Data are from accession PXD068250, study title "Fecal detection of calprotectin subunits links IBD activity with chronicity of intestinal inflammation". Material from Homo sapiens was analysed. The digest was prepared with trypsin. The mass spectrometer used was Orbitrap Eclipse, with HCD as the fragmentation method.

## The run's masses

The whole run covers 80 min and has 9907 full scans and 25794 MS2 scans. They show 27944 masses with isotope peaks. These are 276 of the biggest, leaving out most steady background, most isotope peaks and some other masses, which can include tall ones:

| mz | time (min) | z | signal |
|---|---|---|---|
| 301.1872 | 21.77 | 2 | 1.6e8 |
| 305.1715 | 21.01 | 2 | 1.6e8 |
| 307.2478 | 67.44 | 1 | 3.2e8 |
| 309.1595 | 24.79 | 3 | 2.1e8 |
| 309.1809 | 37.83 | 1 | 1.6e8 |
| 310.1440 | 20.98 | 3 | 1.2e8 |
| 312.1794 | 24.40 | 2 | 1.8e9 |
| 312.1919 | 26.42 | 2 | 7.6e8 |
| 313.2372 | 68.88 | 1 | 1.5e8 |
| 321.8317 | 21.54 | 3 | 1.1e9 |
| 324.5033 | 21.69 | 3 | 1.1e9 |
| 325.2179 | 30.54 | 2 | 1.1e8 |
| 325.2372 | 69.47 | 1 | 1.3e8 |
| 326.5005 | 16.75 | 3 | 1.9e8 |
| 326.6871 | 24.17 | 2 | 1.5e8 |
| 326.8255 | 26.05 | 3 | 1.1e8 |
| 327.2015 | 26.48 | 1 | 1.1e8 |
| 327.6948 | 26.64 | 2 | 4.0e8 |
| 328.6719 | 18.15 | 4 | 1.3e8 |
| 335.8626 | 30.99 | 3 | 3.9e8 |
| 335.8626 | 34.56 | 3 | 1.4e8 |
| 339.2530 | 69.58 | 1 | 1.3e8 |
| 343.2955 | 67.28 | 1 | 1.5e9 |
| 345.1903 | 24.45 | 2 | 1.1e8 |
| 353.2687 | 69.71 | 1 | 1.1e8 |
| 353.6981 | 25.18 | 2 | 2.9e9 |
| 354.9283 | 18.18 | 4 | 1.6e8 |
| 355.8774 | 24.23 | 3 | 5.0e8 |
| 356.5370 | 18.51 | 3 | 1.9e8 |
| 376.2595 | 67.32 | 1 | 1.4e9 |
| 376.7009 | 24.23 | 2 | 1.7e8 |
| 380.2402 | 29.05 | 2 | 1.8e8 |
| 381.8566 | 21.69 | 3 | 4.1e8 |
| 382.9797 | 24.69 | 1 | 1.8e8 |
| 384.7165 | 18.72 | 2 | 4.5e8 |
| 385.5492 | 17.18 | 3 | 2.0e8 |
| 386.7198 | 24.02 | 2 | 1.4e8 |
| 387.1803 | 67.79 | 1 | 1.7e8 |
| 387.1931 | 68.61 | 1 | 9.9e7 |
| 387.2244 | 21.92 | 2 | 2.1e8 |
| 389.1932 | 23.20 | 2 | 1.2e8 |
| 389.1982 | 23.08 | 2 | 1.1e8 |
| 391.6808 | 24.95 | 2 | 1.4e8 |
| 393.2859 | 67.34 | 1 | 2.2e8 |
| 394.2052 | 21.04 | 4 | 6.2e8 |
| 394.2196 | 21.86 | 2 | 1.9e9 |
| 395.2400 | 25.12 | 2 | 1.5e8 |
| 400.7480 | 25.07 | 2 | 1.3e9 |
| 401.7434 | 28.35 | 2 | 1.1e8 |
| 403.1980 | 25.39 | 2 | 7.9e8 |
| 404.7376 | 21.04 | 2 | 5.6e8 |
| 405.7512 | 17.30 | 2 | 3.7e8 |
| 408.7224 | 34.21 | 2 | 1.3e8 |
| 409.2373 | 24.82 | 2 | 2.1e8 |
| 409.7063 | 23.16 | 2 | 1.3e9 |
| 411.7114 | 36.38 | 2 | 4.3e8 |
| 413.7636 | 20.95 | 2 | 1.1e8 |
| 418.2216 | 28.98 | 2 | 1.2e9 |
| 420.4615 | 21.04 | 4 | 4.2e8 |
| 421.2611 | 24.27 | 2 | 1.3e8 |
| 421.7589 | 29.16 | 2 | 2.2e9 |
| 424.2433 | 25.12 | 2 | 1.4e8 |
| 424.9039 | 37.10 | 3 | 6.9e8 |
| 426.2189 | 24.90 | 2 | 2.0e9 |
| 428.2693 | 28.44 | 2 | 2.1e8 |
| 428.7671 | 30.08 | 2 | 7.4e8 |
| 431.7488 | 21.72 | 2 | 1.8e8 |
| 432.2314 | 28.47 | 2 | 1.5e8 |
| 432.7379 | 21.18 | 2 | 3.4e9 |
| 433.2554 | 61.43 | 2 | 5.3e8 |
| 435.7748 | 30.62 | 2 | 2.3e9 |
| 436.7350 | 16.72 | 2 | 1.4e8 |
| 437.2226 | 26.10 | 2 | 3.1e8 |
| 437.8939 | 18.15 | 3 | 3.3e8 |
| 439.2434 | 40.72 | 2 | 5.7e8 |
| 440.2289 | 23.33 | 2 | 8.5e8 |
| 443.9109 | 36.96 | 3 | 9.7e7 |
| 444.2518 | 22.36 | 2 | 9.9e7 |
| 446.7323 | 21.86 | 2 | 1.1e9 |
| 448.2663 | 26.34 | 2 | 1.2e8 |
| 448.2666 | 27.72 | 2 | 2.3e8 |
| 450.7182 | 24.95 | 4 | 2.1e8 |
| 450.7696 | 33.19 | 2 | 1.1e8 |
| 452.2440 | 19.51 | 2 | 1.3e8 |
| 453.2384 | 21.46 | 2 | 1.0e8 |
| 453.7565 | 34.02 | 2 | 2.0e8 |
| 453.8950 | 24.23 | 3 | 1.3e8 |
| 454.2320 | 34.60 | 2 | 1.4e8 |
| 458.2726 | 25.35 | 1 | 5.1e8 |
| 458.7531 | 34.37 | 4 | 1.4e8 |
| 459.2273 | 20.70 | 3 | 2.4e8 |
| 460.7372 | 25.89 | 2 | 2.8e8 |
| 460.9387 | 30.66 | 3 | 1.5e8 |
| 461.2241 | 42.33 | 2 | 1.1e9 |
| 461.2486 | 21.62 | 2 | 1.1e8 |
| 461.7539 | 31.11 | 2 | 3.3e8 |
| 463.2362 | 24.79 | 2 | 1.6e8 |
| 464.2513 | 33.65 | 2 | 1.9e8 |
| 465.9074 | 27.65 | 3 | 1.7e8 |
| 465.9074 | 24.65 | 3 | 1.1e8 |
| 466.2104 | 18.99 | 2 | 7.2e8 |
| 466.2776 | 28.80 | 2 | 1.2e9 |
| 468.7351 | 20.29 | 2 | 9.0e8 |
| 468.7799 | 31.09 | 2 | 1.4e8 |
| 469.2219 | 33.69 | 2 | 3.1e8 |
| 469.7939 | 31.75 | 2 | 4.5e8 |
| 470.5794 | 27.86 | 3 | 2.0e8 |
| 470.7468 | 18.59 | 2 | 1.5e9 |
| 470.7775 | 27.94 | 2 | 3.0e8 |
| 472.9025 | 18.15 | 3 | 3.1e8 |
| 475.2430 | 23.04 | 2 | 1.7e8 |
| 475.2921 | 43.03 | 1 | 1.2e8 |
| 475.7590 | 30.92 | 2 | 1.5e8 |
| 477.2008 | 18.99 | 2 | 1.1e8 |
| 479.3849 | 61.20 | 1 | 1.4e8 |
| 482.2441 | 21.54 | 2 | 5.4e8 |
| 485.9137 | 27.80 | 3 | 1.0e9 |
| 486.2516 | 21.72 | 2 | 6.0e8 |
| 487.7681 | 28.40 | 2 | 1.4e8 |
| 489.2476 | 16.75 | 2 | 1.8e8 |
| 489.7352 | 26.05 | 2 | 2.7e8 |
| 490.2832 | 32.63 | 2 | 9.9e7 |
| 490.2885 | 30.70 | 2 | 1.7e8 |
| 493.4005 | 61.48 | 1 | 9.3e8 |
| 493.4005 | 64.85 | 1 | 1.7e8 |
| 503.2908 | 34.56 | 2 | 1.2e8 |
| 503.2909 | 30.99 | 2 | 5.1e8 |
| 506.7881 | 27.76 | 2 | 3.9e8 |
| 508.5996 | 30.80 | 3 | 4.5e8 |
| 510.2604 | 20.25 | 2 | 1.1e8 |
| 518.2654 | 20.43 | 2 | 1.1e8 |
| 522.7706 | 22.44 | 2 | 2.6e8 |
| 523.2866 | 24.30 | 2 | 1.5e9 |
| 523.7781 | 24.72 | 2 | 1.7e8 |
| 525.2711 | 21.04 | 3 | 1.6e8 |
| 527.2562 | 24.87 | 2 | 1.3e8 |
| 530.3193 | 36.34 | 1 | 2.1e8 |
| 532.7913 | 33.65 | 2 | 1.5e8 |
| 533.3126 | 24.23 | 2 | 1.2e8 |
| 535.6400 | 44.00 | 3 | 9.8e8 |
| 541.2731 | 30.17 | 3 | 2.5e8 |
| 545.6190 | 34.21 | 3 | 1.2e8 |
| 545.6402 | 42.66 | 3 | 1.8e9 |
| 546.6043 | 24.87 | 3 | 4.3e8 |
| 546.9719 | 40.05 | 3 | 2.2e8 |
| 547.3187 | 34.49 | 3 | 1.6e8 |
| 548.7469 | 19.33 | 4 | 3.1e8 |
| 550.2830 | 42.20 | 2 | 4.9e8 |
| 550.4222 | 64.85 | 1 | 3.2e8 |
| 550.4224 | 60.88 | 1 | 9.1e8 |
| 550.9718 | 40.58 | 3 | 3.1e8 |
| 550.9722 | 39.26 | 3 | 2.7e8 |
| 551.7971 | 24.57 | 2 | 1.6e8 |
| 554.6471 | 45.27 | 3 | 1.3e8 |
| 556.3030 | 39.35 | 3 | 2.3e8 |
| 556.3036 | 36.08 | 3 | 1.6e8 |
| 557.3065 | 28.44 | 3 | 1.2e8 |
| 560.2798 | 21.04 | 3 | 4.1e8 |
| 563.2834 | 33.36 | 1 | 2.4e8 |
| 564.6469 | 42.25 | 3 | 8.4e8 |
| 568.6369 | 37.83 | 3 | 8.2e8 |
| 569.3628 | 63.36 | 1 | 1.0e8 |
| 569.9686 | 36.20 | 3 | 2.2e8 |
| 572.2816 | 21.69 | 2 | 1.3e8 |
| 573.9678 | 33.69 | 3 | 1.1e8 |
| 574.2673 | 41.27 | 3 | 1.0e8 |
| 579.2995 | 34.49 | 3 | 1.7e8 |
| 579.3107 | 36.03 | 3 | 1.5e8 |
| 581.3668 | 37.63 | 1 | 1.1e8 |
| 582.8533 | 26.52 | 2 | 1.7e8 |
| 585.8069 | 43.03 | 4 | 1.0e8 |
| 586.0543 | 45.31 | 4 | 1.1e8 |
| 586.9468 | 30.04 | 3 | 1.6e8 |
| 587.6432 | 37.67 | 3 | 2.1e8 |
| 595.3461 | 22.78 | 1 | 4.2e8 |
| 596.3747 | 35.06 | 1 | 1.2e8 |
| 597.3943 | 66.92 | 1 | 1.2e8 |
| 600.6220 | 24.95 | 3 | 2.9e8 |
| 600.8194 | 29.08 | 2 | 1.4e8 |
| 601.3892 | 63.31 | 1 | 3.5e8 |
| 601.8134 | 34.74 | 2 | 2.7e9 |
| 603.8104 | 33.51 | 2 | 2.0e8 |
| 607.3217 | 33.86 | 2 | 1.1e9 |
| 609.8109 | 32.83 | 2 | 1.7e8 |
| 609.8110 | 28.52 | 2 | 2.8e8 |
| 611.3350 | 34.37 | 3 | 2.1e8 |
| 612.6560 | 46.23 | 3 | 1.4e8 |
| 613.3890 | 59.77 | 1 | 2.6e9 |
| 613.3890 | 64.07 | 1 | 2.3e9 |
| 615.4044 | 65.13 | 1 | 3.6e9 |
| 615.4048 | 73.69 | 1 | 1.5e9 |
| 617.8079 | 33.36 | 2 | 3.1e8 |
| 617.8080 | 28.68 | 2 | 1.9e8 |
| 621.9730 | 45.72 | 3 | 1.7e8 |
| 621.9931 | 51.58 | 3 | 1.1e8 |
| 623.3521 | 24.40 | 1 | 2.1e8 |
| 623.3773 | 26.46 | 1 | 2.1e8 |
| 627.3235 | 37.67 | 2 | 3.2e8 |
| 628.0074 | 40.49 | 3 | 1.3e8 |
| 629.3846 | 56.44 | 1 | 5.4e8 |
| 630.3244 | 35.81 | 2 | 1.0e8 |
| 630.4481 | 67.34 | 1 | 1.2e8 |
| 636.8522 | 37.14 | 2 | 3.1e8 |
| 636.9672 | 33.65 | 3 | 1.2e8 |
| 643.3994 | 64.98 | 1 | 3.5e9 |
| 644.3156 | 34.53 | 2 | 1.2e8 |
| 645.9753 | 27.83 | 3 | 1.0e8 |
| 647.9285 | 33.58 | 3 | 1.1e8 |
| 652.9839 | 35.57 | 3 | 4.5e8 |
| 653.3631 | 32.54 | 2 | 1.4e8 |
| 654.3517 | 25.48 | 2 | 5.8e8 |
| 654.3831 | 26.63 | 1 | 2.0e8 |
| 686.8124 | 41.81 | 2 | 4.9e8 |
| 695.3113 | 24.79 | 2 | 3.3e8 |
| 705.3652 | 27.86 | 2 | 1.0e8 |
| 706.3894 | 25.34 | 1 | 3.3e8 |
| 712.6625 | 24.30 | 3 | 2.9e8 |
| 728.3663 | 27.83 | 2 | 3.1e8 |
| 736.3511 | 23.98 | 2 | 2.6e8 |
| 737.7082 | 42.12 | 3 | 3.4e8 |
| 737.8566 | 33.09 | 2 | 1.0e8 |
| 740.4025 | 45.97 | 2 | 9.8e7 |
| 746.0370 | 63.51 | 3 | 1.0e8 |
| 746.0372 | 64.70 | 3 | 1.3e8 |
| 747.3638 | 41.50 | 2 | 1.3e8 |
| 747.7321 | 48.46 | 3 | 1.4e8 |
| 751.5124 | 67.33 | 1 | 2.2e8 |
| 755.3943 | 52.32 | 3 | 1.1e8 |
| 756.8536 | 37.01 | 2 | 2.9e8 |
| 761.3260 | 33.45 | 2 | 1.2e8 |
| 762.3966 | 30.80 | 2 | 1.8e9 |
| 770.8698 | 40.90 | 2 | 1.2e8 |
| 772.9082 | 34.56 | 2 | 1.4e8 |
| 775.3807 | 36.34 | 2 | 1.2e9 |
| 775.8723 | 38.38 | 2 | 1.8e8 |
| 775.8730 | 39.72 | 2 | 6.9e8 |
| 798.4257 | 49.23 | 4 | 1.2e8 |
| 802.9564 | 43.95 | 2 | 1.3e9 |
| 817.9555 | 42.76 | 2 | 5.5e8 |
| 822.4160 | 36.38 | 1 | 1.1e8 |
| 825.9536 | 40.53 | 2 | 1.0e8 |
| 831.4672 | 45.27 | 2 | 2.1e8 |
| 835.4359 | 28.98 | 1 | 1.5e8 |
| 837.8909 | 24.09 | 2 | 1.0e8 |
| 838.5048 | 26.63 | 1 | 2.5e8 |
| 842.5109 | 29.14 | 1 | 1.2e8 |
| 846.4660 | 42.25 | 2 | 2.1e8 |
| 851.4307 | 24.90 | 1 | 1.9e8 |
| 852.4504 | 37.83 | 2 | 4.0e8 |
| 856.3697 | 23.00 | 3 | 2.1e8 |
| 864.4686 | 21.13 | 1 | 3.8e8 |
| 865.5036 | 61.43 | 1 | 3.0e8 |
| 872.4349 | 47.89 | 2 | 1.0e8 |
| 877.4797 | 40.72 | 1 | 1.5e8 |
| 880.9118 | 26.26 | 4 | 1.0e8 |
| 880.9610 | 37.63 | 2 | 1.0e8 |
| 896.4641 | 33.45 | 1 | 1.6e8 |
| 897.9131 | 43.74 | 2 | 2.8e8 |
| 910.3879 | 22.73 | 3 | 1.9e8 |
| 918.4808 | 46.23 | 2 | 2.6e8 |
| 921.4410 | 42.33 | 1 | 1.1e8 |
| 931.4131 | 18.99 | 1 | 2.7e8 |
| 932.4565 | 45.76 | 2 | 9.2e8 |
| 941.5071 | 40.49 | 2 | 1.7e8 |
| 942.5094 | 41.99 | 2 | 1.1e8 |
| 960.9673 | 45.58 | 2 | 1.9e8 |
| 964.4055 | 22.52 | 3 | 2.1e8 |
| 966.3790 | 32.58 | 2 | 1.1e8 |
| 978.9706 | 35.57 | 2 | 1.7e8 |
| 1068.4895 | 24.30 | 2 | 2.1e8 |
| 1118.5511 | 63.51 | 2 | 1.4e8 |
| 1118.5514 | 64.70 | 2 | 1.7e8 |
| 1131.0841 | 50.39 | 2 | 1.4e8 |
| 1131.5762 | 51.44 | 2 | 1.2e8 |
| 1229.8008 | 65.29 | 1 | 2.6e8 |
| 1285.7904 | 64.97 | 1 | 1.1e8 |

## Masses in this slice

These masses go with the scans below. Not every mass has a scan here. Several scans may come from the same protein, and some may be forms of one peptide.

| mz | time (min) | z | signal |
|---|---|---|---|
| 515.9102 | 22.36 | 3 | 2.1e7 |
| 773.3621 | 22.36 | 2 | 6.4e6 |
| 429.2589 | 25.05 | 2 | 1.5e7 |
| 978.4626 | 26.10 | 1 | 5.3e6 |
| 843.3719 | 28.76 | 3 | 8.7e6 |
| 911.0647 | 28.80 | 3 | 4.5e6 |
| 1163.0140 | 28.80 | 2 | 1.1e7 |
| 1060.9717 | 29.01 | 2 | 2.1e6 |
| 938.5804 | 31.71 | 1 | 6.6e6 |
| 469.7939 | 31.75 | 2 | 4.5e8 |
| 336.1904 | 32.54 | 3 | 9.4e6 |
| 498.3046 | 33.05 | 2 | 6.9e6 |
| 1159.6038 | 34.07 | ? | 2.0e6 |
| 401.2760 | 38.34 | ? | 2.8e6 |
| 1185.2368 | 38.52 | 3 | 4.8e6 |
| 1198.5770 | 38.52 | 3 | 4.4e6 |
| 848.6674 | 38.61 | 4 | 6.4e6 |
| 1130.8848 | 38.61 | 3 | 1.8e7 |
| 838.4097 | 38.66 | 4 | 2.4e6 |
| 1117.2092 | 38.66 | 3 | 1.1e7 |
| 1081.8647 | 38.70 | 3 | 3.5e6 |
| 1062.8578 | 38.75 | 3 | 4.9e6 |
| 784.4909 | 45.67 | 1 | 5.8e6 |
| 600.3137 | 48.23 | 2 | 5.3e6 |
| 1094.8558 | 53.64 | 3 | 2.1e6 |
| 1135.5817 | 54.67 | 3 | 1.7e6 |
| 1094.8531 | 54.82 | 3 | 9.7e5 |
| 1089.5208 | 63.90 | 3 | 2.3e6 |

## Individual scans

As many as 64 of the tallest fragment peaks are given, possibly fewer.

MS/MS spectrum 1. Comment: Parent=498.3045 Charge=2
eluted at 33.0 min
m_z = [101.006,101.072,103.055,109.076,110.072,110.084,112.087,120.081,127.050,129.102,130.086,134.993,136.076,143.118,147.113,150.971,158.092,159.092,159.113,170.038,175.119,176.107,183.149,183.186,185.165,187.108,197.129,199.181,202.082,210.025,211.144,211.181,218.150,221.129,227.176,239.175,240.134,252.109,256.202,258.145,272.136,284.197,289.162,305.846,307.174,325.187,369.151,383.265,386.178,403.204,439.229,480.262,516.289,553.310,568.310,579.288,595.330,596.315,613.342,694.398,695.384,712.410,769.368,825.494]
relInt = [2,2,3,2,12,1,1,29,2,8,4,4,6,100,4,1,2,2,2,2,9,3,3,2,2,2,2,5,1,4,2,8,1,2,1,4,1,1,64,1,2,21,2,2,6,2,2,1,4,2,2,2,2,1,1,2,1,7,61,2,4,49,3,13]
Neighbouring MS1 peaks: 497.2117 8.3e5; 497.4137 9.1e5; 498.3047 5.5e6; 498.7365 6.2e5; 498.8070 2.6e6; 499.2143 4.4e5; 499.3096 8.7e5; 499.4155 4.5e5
Leading candidate: [Carbamidomethyl]-IIVPLNNR, probability 0.85
Protein: Immunoglobulin J chain (JCHAIN, P01591)
Identified fragments:
R-NH3 immonium: 112.087
a1: 143.118
y1-NH3: 158.092
y1: 175.119
int PL-CO: 183.149
int VP: 197.129
int PL: 211.144
a2: 256.202
y2-NH3: 272.136
b2: 284.197
y2: 289.162
y5²⁺: 307.174
int PLN: 325.187
b3: 383.265
y3-NH3: 386.178
y3: 403.204
int PLNN: 439.229
y4: 516.289
y5-NH3: 596.315
y5: 613.342
y6-NH3: 695.384
y6: 712.410
y7: 825.494

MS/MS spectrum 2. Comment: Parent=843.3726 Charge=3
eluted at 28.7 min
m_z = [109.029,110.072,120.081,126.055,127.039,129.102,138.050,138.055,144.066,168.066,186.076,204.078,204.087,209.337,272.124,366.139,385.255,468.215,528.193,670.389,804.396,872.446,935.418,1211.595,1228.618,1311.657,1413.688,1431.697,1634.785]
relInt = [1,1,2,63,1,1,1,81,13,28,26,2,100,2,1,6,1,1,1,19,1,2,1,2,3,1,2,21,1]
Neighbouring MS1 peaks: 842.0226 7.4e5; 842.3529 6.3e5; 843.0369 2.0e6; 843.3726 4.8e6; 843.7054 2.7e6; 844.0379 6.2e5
Leading candidate: EN[Glycan:HexNAc4Hex3]ISDPTSPLR as its M+1 isotope, probability 0.90
Protein: Immunoglobulin J chain (JCHAIN, P01591)
Identified fragments:
HexNAc fragment: 138.055
HexNAc fragment: 144.066
HexNAc-2H2O: 168.066
HexNAc-H2O: 186.076
HexNAc: 204.087
HexHexNAc: 366.139
y3: 385.255
Hex2HexNAc: 528.193
y6: 670.389
y8: 872.446
Y0: 1228.618
Y1: 1431.697
Y2: 1634.785

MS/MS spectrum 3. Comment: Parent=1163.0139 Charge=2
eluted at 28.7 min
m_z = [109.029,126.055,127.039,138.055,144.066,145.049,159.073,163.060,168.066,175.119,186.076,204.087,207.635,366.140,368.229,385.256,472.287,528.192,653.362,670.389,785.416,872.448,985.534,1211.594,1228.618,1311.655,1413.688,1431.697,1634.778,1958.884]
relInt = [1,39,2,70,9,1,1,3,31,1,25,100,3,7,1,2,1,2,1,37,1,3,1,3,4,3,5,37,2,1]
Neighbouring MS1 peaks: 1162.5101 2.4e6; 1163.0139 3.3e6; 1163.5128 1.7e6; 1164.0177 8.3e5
Leading candidate: EN[Glycan:HexNAc3Hex3]ISDPTSPLR as its M+1 isotope, probability 0.90
Protein: Immunoglobulin J chain (JCHAIN, P01591)
Identified fragments:
HexNAc fragment: 138.055
HexNAc fragment: 144.066
HexNAc-2H2O: 168.066
y1: 175.119
HexNAc-H2O: 186.076
HexNAc: 204.087
HexHexNAc: 366.140
y3-NH3: 368.229
y3: 385.256
y4: 472.287
Hex2HexNAc: 528.192
y6-NH3: 653.362
y6: 670.389
y7: 785.416
y8: 872.448
y9: 985.534
Y0: 1228.618
Y1: 1431.697
Y2: 1634.778
Y4: 1958.884

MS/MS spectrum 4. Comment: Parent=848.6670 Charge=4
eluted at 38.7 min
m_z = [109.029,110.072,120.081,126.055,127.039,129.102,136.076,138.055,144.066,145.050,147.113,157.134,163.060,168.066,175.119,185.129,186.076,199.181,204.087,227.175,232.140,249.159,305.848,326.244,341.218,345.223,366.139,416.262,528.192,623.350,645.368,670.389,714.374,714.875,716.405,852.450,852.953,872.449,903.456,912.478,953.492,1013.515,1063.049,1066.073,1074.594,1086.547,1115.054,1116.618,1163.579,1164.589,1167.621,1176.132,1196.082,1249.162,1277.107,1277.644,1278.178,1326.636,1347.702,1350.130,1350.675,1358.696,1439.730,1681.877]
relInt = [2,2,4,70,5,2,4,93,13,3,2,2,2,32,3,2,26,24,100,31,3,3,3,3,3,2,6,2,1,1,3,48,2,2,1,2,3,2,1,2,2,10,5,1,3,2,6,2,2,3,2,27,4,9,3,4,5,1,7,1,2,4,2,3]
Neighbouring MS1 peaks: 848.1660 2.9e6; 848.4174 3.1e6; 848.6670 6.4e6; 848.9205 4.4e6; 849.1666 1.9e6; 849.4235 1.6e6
Leading candidate: IIVPLNNREN[Glycan:HexNAc3Hex3Fuc1]ISDPTSPLR as its M+2 isotope, probability 0.90
Protein: Immunoglobulin J chain (JCHAIN, P01591)
Identified fragments:
HexNAc fragment: 138.055
HexNAc fragment: 144.066
HexNAc-2H2O: 168.066
y1: 175.119
HexNAc-H2O: 186.076
a2: 199.181
HexNAc: 204.087
b2: 227.175
b3: 326.244
HexHexNAc: 366.139
Hex2HexNAc: 528.192
y6: 670.389
y8: 872.449
y16-NH3²⁺: 903.456
Y0²⁺: 1074.594
Y1²⁺: 1176.132
Y1+Fuc²⁺: 1249.162
Y3²⁺: 1358.696
Y4²⁺: 1439.730

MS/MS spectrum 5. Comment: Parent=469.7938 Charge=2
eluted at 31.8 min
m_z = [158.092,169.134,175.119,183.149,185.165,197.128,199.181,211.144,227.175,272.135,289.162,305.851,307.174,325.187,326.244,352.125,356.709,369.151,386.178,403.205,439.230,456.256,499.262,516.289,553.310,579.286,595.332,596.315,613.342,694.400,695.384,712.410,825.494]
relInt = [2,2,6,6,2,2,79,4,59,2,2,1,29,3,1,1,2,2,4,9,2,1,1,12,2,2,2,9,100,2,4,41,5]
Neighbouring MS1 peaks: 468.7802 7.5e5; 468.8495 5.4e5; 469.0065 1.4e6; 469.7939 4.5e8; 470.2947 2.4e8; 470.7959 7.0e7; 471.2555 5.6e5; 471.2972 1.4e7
Compared with scan 1, the neutral mass is about 57.02 Da lighter. Shared peaks include that scan's y1, y2, y3, y4, y5, y5²⁺, y6 and y7. Shifted by that mass: that scan's b2 to 227.175, b3 to 326.244.
Leading candidate: IIVPLNNR, probability 0.99
Protein: Immunoglobulin J chain (JCHAIN, P01591)
Identified fragments:
y1-NH3: 158.092
int VP-CO: 169.134
y1: 175.119
int PL-CO: 183.149
int VP: 197.128
a2: 199.181
int PL: 211.144
b2: 227.175
y2-NH3: 272.135
y2: 289.162
y5²⁺: 307.174
int PLN: 325.187
b3: 326.244
y6²⁺: 356.709
y3-NH3: 386.178
y3: 403.205
int PLNN: 439.230
y4-NH3: 499.262
y4: 516.289
y5-NH3: 596.315
y5: 613.342
y6-NH3: 695.384
y6: 712.410
y7: 825.494

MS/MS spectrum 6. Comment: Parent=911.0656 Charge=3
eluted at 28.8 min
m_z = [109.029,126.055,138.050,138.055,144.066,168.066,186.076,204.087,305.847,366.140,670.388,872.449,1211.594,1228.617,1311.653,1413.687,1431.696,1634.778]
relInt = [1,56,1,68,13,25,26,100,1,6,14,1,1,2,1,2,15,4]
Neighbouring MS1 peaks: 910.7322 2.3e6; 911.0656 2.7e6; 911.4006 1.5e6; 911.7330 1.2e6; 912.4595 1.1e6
Leading candidate: EN[Glycan:HexNAc5Hex3]ISDPTSPLR as its M+1 isotope, probability 0.90
Protein: Immunoglobulin J chain (JCHAIN, P01591)
Identified fragments:
HexNAc fragment: 138.055
HexNAc fragment: 144.066
HexNAc-2H2O: 168.066
HexNAc-H2O: 186.076
HexNAc: 204.087
HexHexNAc: 366.140
y6: 670.388
y8: 872.449
Y0: 1228.617
Y1: 1431.696
Y2: 1634.778

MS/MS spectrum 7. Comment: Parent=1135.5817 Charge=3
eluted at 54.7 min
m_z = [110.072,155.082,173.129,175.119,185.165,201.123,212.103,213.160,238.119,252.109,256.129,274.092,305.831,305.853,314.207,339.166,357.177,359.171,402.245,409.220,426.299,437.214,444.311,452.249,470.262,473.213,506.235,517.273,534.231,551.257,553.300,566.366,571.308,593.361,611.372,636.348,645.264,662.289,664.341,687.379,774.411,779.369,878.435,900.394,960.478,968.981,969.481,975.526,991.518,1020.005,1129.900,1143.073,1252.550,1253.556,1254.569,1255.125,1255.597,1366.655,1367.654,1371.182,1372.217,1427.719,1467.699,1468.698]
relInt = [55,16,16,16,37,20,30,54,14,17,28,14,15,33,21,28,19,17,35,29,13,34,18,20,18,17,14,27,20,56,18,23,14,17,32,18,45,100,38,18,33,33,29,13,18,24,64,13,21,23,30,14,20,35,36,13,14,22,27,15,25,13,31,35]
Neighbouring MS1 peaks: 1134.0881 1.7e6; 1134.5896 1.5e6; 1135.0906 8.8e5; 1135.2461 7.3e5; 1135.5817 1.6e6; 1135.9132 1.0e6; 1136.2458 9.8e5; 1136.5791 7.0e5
Leading candidate: LGEHNIEVLEGNEQFIN[Deamidated]AAKIIRHPQYDR, probability 0.15; else LGEHNIEVLEGN[Deamidated]EQFINAAKIIRHPQYDR, probability 0.10; else LGEHNIEVLEGNEQFINAAKIIRHPQ[Deamidated]YDR, probability 0.10; else LGEHNIEVLEGNEQ[Deamidated]FINAAKIIRHPQYDR, probability 0.10
The fragments leave the site open.
Protein: Serine protease 1 (PRSS1, P07477), if the peptide is right
Identified fragments under the best match:
H immonium: 110.072
y1: 175.119
int NIE-H2O: 339.166
int NIE: 357.177
a4: 409.220
b4: 437.214
b5-NH3: 534.231
b5: 551.257
a6: 636.348
b6: 664.341
parent-NH3³⁺: 1129.900

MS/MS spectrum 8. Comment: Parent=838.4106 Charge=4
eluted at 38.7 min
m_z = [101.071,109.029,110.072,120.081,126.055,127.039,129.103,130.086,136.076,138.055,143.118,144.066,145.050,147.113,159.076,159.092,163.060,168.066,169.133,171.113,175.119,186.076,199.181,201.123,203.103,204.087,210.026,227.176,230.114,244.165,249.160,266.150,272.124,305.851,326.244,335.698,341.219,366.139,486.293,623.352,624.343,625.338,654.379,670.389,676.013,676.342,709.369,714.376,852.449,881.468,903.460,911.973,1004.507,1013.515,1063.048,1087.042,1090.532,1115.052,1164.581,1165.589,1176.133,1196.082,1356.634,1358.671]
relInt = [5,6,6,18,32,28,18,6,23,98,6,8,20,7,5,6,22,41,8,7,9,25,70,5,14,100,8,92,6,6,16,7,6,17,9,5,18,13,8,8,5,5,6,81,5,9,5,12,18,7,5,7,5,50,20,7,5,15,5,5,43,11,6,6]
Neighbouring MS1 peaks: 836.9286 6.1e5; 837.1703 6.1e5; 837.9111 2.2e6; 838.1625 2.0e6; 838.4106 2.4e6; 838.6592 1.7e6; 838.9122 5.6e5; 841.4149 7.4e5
Leading candidate: unidentified

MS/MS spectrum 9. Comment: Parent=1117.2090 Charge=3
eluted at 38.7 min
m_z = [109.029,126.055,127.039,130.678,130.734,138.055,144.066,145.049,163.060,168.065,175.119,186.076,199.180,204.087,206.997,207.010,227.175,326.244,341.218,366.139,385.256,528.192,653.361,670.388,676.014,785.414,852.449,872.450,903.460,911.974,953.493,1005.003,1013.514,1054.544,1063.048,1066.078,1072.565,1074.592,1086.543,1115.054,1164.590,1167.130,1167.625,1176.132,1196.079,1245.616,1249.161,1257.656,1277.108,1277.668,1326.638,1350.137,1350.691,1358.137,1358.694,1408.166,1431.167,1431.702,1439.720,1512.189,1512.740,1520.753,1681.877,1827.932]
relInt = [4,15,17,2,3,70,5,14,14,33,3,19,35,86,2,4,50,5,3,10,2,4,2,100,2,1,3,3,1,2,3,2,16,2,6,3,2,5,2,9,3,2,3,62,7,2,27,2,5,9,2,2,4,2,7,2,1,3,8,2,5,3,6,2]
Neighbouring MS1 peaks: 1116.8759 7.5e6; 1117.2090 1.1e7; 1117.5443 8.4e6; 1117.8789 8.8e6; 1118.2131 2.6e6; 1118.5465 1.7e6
Leading candidate: IIVPLNNREN[Glycan:HexNAc2Hex4Fuc1]ISDPTSPLR as its M+1 isotope, probability 0.90
Protein: Immunoglobulin J chain (JCHAIN, P01591)
Identified fragments:
HexNAc fragment: 138.055
HexNAc fragment: 144.066
HexNAc-2H2O: 168.065
y1: 175.119
HexNAc-H2O: 186.076
a2: 199.180
HexNAc: 204.087
b2: 227.175
b3: 326.244
HexHexNAc: 366.139
y3: 385.256
Hex2HexNAc: 528.192
y6-NH3: 653.361
y6: 670.388
y7: 785.414
y8: 872.450
y16-NH3²⁺: 903.460
y16²⁺: 911.974
Y0²⁺: 1074.592
Y1²⁺: 1176.132
Y1+Fuc²⁺: 1249.161
Y2²⁺: 1277.668
Y2+Fuc²⁺: 1350.691
Y3²⁺: 1358.694
Y4²⁺: 1439.720
Y5²⁺: 1520.753

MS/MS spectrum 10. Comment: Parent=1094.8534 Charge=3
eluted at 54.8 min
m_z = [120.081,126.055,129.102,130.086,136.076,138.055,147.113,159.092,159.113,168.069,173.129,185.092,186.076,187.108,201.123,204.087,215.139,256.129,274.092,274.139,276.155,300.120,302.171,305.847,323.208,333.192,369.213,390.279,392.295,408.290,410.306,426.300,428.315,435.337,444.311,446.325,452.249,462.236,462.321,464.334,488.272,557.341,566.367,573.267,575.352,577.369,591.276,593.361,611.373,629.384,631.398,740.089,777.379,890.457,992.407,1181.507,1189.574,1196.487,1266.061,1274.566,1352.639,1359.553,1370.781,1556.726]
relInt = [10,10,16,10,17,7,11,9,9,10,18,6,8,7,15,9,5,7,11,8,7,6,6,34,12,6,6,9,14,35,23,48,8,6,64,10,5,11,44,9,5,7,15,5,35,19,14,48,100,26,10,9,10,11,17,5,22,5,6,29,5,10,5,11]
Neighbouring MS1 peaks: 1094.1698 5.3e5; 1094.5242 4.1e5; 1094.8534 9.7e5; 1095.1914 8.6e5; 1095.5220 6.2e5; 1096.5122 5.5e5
Leading candidate: EELSSRSVSLTC[Carbamidomethyl]M[Oxidation]INGFYPSDISVEWEK as its M+3 isotope, probability 0.85; else EELSSRSVSLTC[Carbamidomethyl]M[Oxidation]IN[Deamidated]GFYPSDISVEWEK as its M+2 isotope, probability 0.05
The extra dalton could be deamidation or an isotope peak.
Identified fragments under the best match:
F immonium: 120.081
y1-H2O: 129.102
y1-NH3: 130.086
Y immonium: 136.076
y1: 147.113
W immonium: 159.092
y2: 276.155
y3: 462.236
y4-H2O: 573.267
y4: 591.276
y6: 777.379
y7: 890.457
y10: 1189.574
y11: 1352.639
y13: 1556.726

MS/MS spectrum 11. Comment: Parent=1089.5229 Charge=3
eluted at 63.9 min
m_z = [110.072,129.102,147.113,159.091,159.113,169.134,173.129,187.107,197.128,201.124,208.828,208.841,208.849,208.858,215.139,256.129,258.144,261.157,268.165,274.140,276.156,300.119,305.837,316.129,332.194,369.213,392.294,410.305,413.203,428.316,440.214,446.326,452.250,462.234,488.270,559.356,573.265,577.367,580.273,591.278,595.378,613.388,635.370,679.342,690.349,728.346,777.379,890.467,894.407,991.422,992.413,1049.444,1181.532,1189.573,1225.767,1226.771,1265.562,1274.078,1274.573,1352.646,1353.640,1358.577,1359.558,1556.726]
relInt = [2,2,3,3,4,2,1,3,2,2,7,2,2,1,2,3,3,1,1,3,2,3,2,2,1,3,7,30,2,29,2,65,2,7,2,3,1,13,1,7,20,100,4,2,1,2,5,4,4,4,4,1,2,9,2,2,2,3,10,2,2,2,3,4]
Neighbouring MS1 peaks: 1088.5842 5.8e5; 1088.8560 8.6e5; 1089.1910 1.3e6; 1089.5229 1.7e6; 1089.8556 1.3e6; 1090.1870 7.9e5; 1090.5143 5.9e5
Leading candidate: EELSSRSVSLTC[Carbamidomethyl]MINGFYPSDISVEWEK as its M+3 isotope, probability 0.80; else EELSSRSVSLTC[Carbamidomethyl]MIN[Deamidated]GFYPSDISVEWEK as its M+2 isotope, probability 0.10
The extra dalton could be deamidation or an isotope peak.
Identified fragments under the best match:
y1-H2O: 129.102
y1: 147.113
W immonium: 159.091
y2-H2O: 258.144
y2: 276.156
y3: 462.234
y4-H2O: 573.265
y4: 591.278
y5: 690.349
y6: 777.379
y7: 890.467
y10: 1189.573
y11: 1352.646
y11+i: 1353.640
y13: 1556.726

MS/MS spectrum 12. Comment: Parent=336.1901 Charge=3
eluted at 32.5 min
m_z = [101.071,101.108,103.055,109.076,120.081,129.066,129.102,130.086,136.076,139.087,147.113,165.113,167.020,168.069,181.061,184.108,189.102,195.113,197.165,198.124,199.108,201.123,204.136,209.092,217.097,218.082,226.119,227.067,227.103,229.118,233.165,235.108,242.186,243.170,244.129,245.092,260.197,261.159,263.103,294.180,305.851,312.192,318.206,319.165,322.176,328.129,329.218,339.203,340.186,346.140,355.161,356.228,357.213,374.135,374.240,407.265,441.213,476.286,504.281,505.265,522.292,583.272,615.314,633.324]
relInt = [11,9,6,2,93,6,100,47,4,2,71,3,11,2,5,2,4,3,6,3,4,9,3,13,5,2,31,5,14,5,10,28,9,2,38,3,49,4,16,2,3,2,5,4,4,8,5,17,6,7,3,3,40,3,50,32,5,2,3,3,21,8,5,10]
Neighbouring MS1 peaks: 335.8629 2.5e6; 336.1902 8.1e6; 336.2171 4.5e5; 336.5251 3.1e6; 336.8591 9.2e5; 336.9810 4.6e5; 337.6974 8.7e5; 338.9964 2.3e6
Leading candidate: DKIQDFLK, probability 0.99
Protein: DNA primase large subunit (PRIM2, P49643)
Identified fragments:
Q immonium: 101.071
K immonium: 101.108
F immonium: 120.081
y1-H2O: 129.102
y1-NH3: 130.086
y1: 147.113
y3²⁺: 204.136
b2-H2O: 226.119
b2-NH3: 227.103
int FL-CO: 233.165
int DF-CO: 235.108
y2-H2O: 242.186
y2-NH3: 243.170
b2: 244.129
y2: 260.197
int FL: 261.159
int DF: 263.103
a3: 329.218
b3-H2O: 339.203
b3-NH3: 340.186
b3: 357.213
y3: 407.265
y4-H2O: 504.281
y4-NH3: 505.265
y4: 522.292
b5-NH3: 583.272
y5-NH3: 633.324

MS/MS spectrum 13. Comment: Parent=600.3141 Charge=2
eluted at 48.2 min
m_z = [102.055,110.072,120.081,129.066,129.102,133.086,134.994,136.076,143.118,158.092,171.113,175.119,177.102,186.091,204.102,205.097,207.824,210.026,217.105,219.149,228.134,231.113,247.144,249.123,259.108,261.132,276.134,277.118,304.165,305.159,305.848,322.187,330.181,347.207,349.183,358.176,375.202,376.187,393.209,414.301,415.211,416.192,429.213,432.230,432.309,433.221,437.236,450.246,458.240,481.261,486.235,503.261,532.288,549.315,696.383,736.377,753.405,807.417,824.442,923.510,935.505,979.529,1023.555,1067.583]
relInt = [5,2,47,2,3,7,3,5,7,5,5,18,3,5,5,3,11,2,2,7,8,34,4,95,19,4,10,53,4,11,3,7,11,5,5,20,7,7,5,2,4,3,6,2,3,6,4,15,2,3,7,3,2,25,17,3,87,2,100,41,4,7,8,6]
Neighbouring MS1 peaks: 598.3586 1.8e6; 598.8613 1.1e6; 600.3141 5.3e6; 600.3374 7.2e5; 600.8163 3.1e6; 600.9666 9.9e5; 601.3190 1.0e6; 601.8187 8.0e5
Leading candidate: EFVAGFVQFR, probability 0.99
Protein: Intelectin-2 (ITLN2, Q8WWU7)
Identified fragments:
a1: 102.055
F immonium: 120.081
int AG: 129.066
int VA-CO: 143.118
y1-NH3: 158.092
int VA: 171.113
y1: 175.119
int GF-CO: 177.102
int GF: 205.097
int FV-CO: 219.149
int VQ: 228.134
int FV: 247.144
a2: 249.123
b2-H2O: 259.108
int QF: 276.134
b2: 277.118
int GFV: 304.165
y2-NH3: 305.159
y2: 322.187
b3-H2O: 358.176
int FVQ: 375.202
b3: 376.187
b4-H2O: 429.213
y3-NH3: 433.221
y3: 450.246
b5-H2O: 486.235
y4-NH3: 532.288
y4: 549.315
y5: 696.383
y6-NH3: 736.377
y6: 753.405
y7-NH3: 807.417
y7: 824.442
y8: 923.510

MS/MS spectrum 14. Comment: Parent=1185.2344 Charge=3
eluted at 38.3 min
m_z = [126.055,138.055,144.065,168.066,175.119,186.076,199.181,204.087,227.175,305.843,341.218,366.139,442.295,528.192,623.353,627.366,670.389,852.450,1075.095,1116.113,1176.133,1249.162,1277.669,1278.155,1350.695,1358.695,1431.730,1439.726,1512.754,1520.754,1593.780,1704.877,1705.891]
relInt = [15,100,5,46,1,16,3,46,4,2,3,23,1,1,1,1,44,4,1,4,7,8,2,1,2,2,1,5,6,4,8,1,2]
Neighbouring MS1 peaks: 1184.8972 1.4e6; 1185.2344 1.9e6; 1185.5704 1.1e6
Leading candidate: unassigned

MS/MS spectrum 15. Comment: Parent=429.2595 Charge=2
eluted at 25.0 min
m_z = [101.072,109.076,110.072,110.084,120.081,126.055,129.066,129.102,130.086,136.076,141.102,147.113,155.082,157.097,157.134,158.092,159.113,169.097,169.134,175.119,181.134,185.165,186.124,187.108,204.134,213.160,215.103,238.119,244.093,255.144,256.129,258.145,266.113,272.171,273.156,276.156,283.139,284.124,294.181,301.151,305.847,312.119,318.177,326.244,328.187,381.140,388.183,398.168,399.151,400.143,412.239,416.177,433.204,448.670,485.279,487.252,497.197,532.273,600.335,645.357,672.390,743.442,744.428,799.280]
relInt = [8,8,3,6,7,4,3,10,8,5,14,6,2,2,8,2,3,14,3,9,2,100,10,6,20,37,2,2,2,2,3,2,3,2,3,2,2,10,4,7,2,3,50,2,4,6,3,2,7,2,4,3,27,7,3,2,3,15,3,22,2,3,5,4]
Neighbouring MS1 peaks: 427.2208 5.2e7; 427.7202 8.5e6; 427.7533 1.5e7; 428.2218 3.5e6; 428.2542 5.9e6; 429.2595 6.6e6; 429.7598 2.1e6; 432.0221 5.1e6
Leading candidate: IVLVDNK[Carbamidomethyl], probability 0.70
Protein: Immunoglobulin J chain (JCHAIN, P01591), if the peptide is right
Identified fragments:
a2: 185.165
y1-H2O: 186.124
y1-NH3: 187.108
y1: 204.134
b2: 213.160
int VD: 215.103
y2-NH3: 301.151
y2: 318.177
b3: 326.244
int LVD: 328.187
y3-NH3: 416.177
y3: 433.204
y4: 532.273
y5: 645.357
y6: 744.428

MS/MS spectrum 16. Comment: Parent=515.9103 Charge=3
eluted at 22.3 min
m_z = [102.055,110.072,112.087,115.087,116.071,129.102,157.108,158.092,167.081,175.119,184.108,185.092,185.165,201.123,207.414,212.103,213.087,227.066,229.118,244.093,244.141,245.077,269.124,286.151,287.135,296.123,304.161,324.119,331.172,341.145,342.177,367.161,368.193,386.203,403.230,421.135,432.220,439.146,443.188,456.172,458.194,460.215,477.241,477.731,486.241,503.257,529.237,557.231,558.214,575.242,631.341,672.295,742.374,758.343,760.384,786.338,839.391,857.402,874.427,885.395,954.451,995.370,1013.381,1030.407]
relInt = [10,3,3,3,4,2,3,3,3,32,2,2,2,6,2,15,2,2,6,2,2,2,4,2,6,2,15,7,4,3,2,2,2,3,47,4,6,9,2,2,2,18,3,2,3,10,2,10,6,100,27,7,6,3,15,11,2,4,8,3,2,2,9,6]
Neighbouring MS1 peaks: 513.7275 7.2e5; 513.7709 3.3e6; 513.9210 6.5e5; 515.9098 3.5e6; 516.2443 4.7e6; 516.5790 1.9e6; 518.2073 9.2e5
Leading candidate: RSSEDPNEDIVER, probability 0.99
Protein: Immunoglobulin J chain (JCHAIN, P01591)
Identified fragments:
E immonium: 102.055
R-NH3 immonium: 112.087
y1-H2O: 157.108
y1-NH3: 158.092
y1: 175.119
int PN-CO: 184.108
int DP-CO: 185.092
int DI-CO: 201.123
int PN: 212.103
int DP: 213.087
int ED-H2O: 227.066
int DI: 229.118
int NE: 244.093
b2: 244.141
int ED: 245.077
y2-H2O: 286.151
y2-NH3: 287.135
y2: 304.161
b3: 331.172
int PNE: 341.145
y3-NH3: 386.203
y3: 403.230
a4: 432.220
b4-NH3: 443.188
int EDPN: 456.172
b8²⁺: 458.194
b4: 460.215
y8-H2O²⁺: 477.241
y8-NH3²⁺: 477.731
y8²⁺: 486.241
b5-H2O: 557.231
b5-NH3: 558.214
b5: 575.242
y5: 631.341
b6: 672.295
y6-H2O: 742.374
a7: 758.343
y6: 760.384
b7: 786.338
y7-NH3: 857.402
y7: 874.427
y8-NH3: 954.451
b9-NH3: 1013.381
b9: 1030.407

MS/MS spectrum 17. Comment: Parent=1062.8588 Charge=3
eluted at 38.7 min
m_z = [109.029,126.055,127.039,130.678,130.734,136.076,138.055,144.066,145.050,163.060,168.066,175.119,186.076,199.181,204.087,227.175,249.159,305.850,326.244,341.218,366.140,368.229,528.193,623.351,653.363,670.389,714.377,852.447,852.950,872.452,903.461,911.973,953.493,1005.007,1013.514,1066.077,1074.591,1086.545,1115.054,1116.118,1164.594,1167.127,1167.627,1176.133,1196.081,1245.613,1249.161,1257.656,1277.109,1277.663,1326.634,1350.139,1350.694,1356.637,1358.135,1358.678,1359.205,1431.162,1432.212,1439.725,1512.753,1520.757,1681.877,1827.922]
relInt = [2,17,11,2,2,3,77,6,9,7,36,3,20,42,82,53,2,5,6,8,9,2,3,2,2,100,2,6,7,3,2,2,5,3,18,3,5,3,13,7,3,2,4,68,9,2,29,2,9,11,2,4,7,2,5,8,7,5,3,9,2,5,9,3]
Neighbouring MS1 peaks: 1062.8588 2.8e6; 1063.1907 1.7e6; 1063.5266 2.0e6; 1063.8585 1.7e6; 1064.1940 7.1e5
Leading candidate: IIVPLNNREN[Glycan:HexNAc2Hex3Fuc1]ISDPTSPLR, probability 0.90
Protein: Immunoglobulin J chain (JCHAIN, P01591)
Identified fragments:
HexNAc fragment: 138.055
HexNAc fragment: 144.066
HexNAc-2H2O: 168.066
y1: 175.119
HexNAc-H2O: 186.076
a2: 199.181
HexNAc: 204.087
b2: 227.175
b3: 326.244
HexHexNAc: 366.140
y3-NH3: 368.229
Hex2HexNAc: 528.193
y6-NH3: 653.363
y6: 670.389
y8: 872.452
y16-NH3²⁺: 903.461
y16²⁺: 911.973
Y0²⁺: 1074.591
Y1²⁺: 1176.133
Y1+Fuc²⁺: 1249.161
Y2²⁺: 1277.663
Y2+Fuc²⁺: 1350.694
Y4²⁺: 1439.725
Y5²⁺: 1520.757

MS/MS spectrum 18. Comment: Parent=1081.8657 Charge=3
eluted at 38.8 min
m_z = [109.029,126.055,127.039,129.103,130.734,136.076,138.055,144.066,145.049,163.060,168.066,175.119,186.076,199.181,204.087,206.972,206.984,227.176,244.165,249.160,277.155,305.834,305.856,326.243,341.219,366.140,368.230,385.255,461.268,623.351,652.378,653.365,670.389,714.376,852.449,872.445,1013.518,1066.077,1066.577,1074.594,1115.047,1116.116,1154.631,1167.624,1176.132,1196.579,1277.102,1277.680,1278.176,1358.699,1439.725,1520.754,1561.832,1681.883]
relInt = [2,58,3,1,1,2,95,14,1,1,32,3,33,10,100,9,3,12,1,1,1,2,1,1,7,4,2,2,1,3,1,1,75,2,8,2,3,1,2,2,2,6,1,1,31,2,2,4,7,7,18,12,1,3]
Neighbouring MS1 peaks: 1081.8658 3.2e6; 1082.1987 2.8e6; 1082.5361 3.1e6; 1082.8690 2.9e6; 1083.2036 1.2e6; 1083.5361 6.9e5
Leading candidate: IIVPLNNREN[Glycan:HexNAc3Hex3]ISDPTSPLR, probability 0.90
Protein: Immunoglobulin J chain (JCHAIN, P01591)
Identified fragments:
HexNAc fragment: 138.055
HexNAc fragment: 144.066
HexNAc-2H2O: 168.066
y1: 175.119
HexNAc-H2O: 186.076
a2: 199.181
HexNAc: 204.087
b2: 227.176
b3: 326.243
HexHexNAc: 366.140
y3-NH3: 368.230
y3: 385.255
y6-H2O: 652.378
y6-NH3: 653.365
y6: 670.389
y8: 872.445
Y0²⁺: 1074.594
Y1²⁺: 1176.132
Y2²⁺: 1277.680
Y2²⁺+i: 1278.176
Y3²⁺: 1358.699
Y4²⁺: 1439.725
Y5²⁺: 1520.754

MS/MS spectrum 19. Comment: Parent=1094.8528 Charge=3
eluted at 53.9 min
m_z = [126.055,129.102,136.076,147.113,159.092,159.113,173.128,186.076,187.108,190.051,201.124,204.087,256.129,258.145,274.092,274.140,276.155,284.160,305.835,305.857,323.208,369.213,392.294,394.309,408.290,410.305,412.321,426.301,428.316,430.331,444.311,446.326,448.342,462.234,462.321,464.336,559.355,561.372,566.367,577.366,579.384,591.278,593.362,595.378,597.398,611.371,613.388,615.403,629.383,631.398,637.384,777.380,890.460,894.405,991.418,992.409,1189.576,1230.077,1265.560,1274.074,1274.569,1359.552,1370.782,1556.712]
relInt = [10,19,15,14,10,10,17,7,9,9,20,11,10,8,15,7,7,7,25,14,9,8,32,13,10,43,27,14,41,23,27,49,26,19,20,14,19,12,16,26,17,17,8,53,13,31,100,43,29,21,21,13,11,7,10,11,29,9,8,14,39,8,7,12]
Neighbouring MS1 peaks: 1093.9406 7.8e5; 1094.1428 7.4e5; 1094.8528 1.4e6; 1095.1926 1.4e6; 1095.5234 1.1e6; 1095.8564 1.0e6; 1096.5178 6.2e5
Leading candidate: EELSSRSVSLTC[Carbamidomethyl]M[Oxidation]INGFYPSDISVEWEK as its M+3 isotope, probability 0.85; else EELSSRSVSLTC[Carbamidomethyl]M[Oxidation]IN[Deamidated]GFYPSDISVEWEK as its M+2 isotope, probability 0.05
The extra dalton could be deamidation or an isotope peak.
Identified fragments under the best match:
y1-H2O: 129.102
Y immonium: 136.076
y1: 147.113
W immonium: 159.092
y2-H2O: 258.145
y2: 276.155
y3: 462.234
y4: 591.278
y6: 777.380
y7: 890.460
y10: 1189.576
y13: 1556.712

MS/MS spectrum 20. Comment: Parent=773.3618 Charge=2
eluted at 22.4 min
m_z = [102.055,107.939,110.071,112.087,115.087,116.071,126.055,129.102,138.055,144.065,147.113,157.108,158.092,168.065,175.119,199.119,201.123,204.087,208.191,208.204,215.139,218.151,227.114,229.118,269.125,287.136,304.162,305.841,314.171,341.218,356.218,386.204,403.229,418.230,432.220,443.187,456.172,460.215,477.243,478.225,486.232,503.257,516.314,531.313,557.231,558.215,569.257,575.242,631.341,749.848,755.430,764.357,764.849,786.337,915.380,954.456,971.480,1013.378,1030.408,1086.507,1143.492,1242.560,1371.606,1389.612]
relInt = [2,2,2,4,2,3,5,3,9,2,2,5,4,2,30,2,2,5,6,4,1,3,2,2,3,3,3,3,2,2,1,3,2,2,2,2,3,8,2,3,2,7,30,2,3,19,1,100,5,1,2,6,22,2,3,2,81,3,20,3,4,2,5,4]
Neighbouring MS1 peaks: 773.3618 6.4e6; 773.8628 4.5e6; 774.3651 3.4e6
Same neutral mass as scan 16, in a different charge state and at about the same time. Shared peaks include that scan's b4, b5, b7, b9, y1, y2, y3 and y5.
Leading candidate: RSSEDPNEDIVER, probability 0.99
Protein: Immunoglobulin J chain (JCHAIN, P01591)
Identified fragments:
E immonium: 102.055
R-NH3 immonium: 112.087
y1-H2O: 157.108
y1-NH3: 158.092
y1: 175.119
int DI-CO: 201.123
b2-NH3: 227.114
int DI: 229.118
y2-NH3: 287.136
y2: 304.162
y3-NH3: 386.204
y3: 403.229
a4: 432.220
b4-NH3: 443.187
int EDPN: 456.172
b4: 460.215
y8-H2O²⁺: 477.243
y4: 516.314
b5-H2O: 557.231
b5-NH3: 558.215
int PNEDI: 569.257
b5: 575.242
y5: 631.341
parent-H2O²⁺: 764.357
parent-NH3²⁺: 764.849
b7: 786.337
b8: 915.380
y8-NH3: 954.456
y8: 971.480
b9-NH3: 1013.378
b9: 1030.408
y9: 1086.507
b10: 1143.492
b11: 1242.560
b12: 1371.606
y12: 1389.612

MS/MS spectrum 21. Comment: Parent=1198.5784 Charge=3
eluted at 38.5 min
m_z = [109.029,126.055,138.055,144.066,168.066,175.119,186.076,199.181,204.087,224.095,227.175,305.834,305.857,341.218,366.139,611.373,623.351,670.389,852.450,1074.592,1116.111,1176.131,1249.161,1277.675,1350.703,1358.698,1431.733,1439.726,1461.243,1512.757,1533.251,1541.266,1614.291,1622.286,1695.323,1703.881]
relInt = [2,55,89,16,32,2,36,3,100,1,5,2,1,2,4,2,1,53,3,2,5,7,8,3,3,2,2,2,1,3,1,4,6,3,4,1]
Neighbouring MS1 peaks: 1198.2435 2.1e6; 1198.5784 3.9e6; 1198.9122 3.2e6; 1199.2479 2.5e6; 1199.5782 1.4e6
Leading candidate: unknown

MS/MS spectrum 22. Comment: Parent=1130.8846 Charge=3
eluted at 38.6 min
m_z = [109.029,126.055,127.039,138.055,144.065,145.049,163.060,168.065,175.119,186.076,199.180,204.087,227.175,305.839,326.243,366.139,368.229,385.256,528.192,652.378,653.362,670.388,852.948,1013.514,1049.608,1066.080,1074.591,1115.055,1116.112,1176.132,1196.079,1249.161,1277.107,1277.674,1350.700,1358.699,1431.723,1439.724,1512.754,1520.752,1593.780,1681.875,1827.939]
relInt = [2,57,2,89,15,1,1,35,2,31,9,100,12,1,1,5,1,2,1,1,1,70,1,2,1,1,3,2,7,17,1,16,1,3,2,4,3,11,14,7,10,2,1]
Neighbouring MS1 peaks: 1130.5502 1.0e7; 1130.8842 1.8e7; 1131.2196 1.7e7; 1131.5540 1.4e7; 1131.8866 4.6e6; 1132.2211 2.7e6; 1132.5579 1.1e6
Leading candidate: IIVPLNNREN[Glycan:HexNAc3Hex3Fuc1]ISDPTSPLR as its M+1 isotope, probability 0.90
Protein: Immunoglobulin J chain (JCHAIN, P01591)
Identified fragments:
HexNAc fragment: 138.055
HexNAc fragment: 144.065
HexNAc-2H2O: 168.065
y1: 175.119
HexNAc-H2O: 186.076
a2: 199.180
HexNAc: 204.087
b2: 227.175
b3: 326.243
HexHexNAc: 366.139
y3-NH3: 368.229
y3: 385.256
Hex2HexNAc: 528.192
y6-H2O: 652.378
y6-NH3: 653.362
y6: 670.388
b9: 1049.608
Y0²⁺: 1074.591
Y1²⁺: 1176.132
Y1+Fuc²⁺: 1249.161
Y2²⁺: 1277.674
Y2+Fuc²⁺: 1350.700
Y3²⁺: 1358.699
Y4²⁺: 1439.724
Y5²⁺: 1520.752

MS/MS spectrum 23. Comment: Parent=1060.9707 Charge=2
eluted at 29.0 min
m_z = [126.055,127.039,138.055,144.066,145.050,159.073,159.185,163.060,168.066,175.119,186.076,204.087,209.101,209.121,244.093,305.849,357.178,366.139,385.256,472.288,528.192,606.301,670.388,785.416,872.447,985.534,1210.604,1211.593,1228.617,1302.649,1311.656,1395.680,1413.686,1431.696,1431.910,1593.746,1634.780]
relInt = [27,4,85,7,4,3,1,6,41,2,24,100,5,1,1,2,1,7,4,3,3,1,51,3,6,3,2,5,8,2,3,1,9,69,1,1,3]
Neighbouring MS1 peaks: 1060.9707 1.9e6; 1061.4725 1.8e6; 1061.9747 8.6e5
Leading candidate: EN[Glycan:HexNAc2Hex3]ISDPTSPLR, probability 0.90
Protein: Immunoglobulin J chain (JCHAIN, P01591)
Identified fragments:
HexNAc fragment: 138.055
HexNAc fragment: 144.066
HexNAc-2H2O: 168.066
y1: 175.119
HexNAc-H2O: 186.076
HexNAc: 204.087
b2: 244.093
b3: 357.178
HexHexNAc: 366.139
y3: 385.256
y4: 472.288
Hex2HexNAc: 528.192
y6: 670.388
y7: 785.416
y8: 872.447
y9: 985.534
Y0: 1228.617
Y1: 1431.696
Y2: 1634.780

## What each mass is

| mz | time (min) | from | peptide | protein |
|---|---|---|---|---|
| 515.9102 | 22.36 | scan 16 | RSSEDPNEDIVER | JCHAIN |
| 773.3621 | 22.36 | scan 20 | RSSEDPNEDIVER | JCHAIN |
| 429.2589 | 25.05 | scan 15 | IVLVDNK[Carbamidomethyl] (uncertain) | JCHAIN, if the peptide is right |
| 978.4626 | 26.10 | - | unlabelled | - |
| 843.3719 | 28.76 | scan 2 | EN[Glycan:HexNAc4Hex3]ISDPTSPLR as its M+1 isotope | JCHAIN |
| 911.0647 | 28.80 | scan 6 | EN[Glycan:HexNAc5Hex3]ISDPTSPLR as its M+1 isotope | JCHAIN |
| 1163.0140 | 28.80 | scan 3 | EN[Glycan:HexNAc3Hex3]ISDPTSPLR as its M+1 isotope | JCHAIN |
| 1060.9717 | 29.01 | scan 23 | EN[Glycan:HexNAc2Hex3]ISDPTSPLR | JCHAIN |
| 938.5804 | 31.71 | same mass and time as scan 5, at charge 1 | IIVPLNNR | JCHAIN |
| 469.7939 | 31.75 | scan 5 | IIVPLNNR | JCHAIN |
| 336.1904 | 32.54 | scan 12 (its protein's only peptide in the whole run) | DKIQDFLK | PRIM2 (rests on one peptide) |
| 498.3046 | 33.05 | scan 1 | [Carbamidomethyl]-IIVPLNNR | JCHAIN |
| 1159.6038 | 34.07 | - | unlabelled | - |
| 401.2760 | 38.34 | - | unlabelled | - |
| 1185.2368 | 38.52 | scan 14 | unlabelled | - |
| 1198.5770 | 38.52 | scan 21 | unlabelled | - |
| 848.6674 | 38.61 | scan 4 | IIVPLNNREN[Glycan:HexNAc3Hex3Fuc1]ISDPTSPLR as its M+2 isotope | JCHAIN |
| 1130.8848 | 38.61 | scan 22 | IIVPLNNREN[Glycan:HexNAc3Hex3Fuc1]ISDPTSPLR as its M+1 isotope | JCHAIN |
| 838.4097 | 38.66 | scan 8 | unlabelled | - |
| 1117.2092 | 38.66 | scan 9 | IIVPLNNREN[Glycan:HexNAc2Hex4Fuc1]ISDPTSPLR as its M+1 isotope | JCHAIN |
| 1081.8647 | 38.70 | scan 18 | IIVPLNNREN[Glycan:HexNAc3Hex3]ISDPTSPLR | JCHAIN |
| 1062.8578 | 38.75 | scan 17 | IIVPLNNREN[Glycan:HexNAc2Hex3Fuc1]ISDPTSPLR | JCHAIN |
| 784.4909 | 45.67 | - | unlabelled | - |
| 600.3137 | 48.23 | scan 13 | EFVAGFVQFR | ITLN2 |
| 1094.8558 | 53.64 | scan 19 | EELSSRSVSLTC[Carbamidomethyl]M[Oxidation]INGFYPSDISVEWEK as its M+3 isotope | - |
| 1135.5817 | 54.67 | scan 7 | LGEHNIEVLEGNEQFIN[Deamidated]AAKIIRHPQYDR (only a guess) | PRSS1, if the peptide is right |
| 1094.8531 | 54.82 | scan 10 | EELSSRSVSLTC[Carbamidomethyl]M[Oxidation]INGFYPSDISVEWEK as its M+3 isotope | - |
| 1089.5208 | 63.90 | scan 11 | EELSSRSVSLTC[Carbamidomethyl]MINGFYPSDISVEWEK as its M+3 isotope (uncertain) | - |

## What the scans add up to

- Scans 1, 2, 3, 4, 5, 6, 9, 16, 17, 18, 20, 22 and 23: 4 peptides of Immunoglobulin J chain (JCHAIN, P01591). These scans cover residues 46-58 and 62-80 of its 159 residues. Scan 15 may belong here too.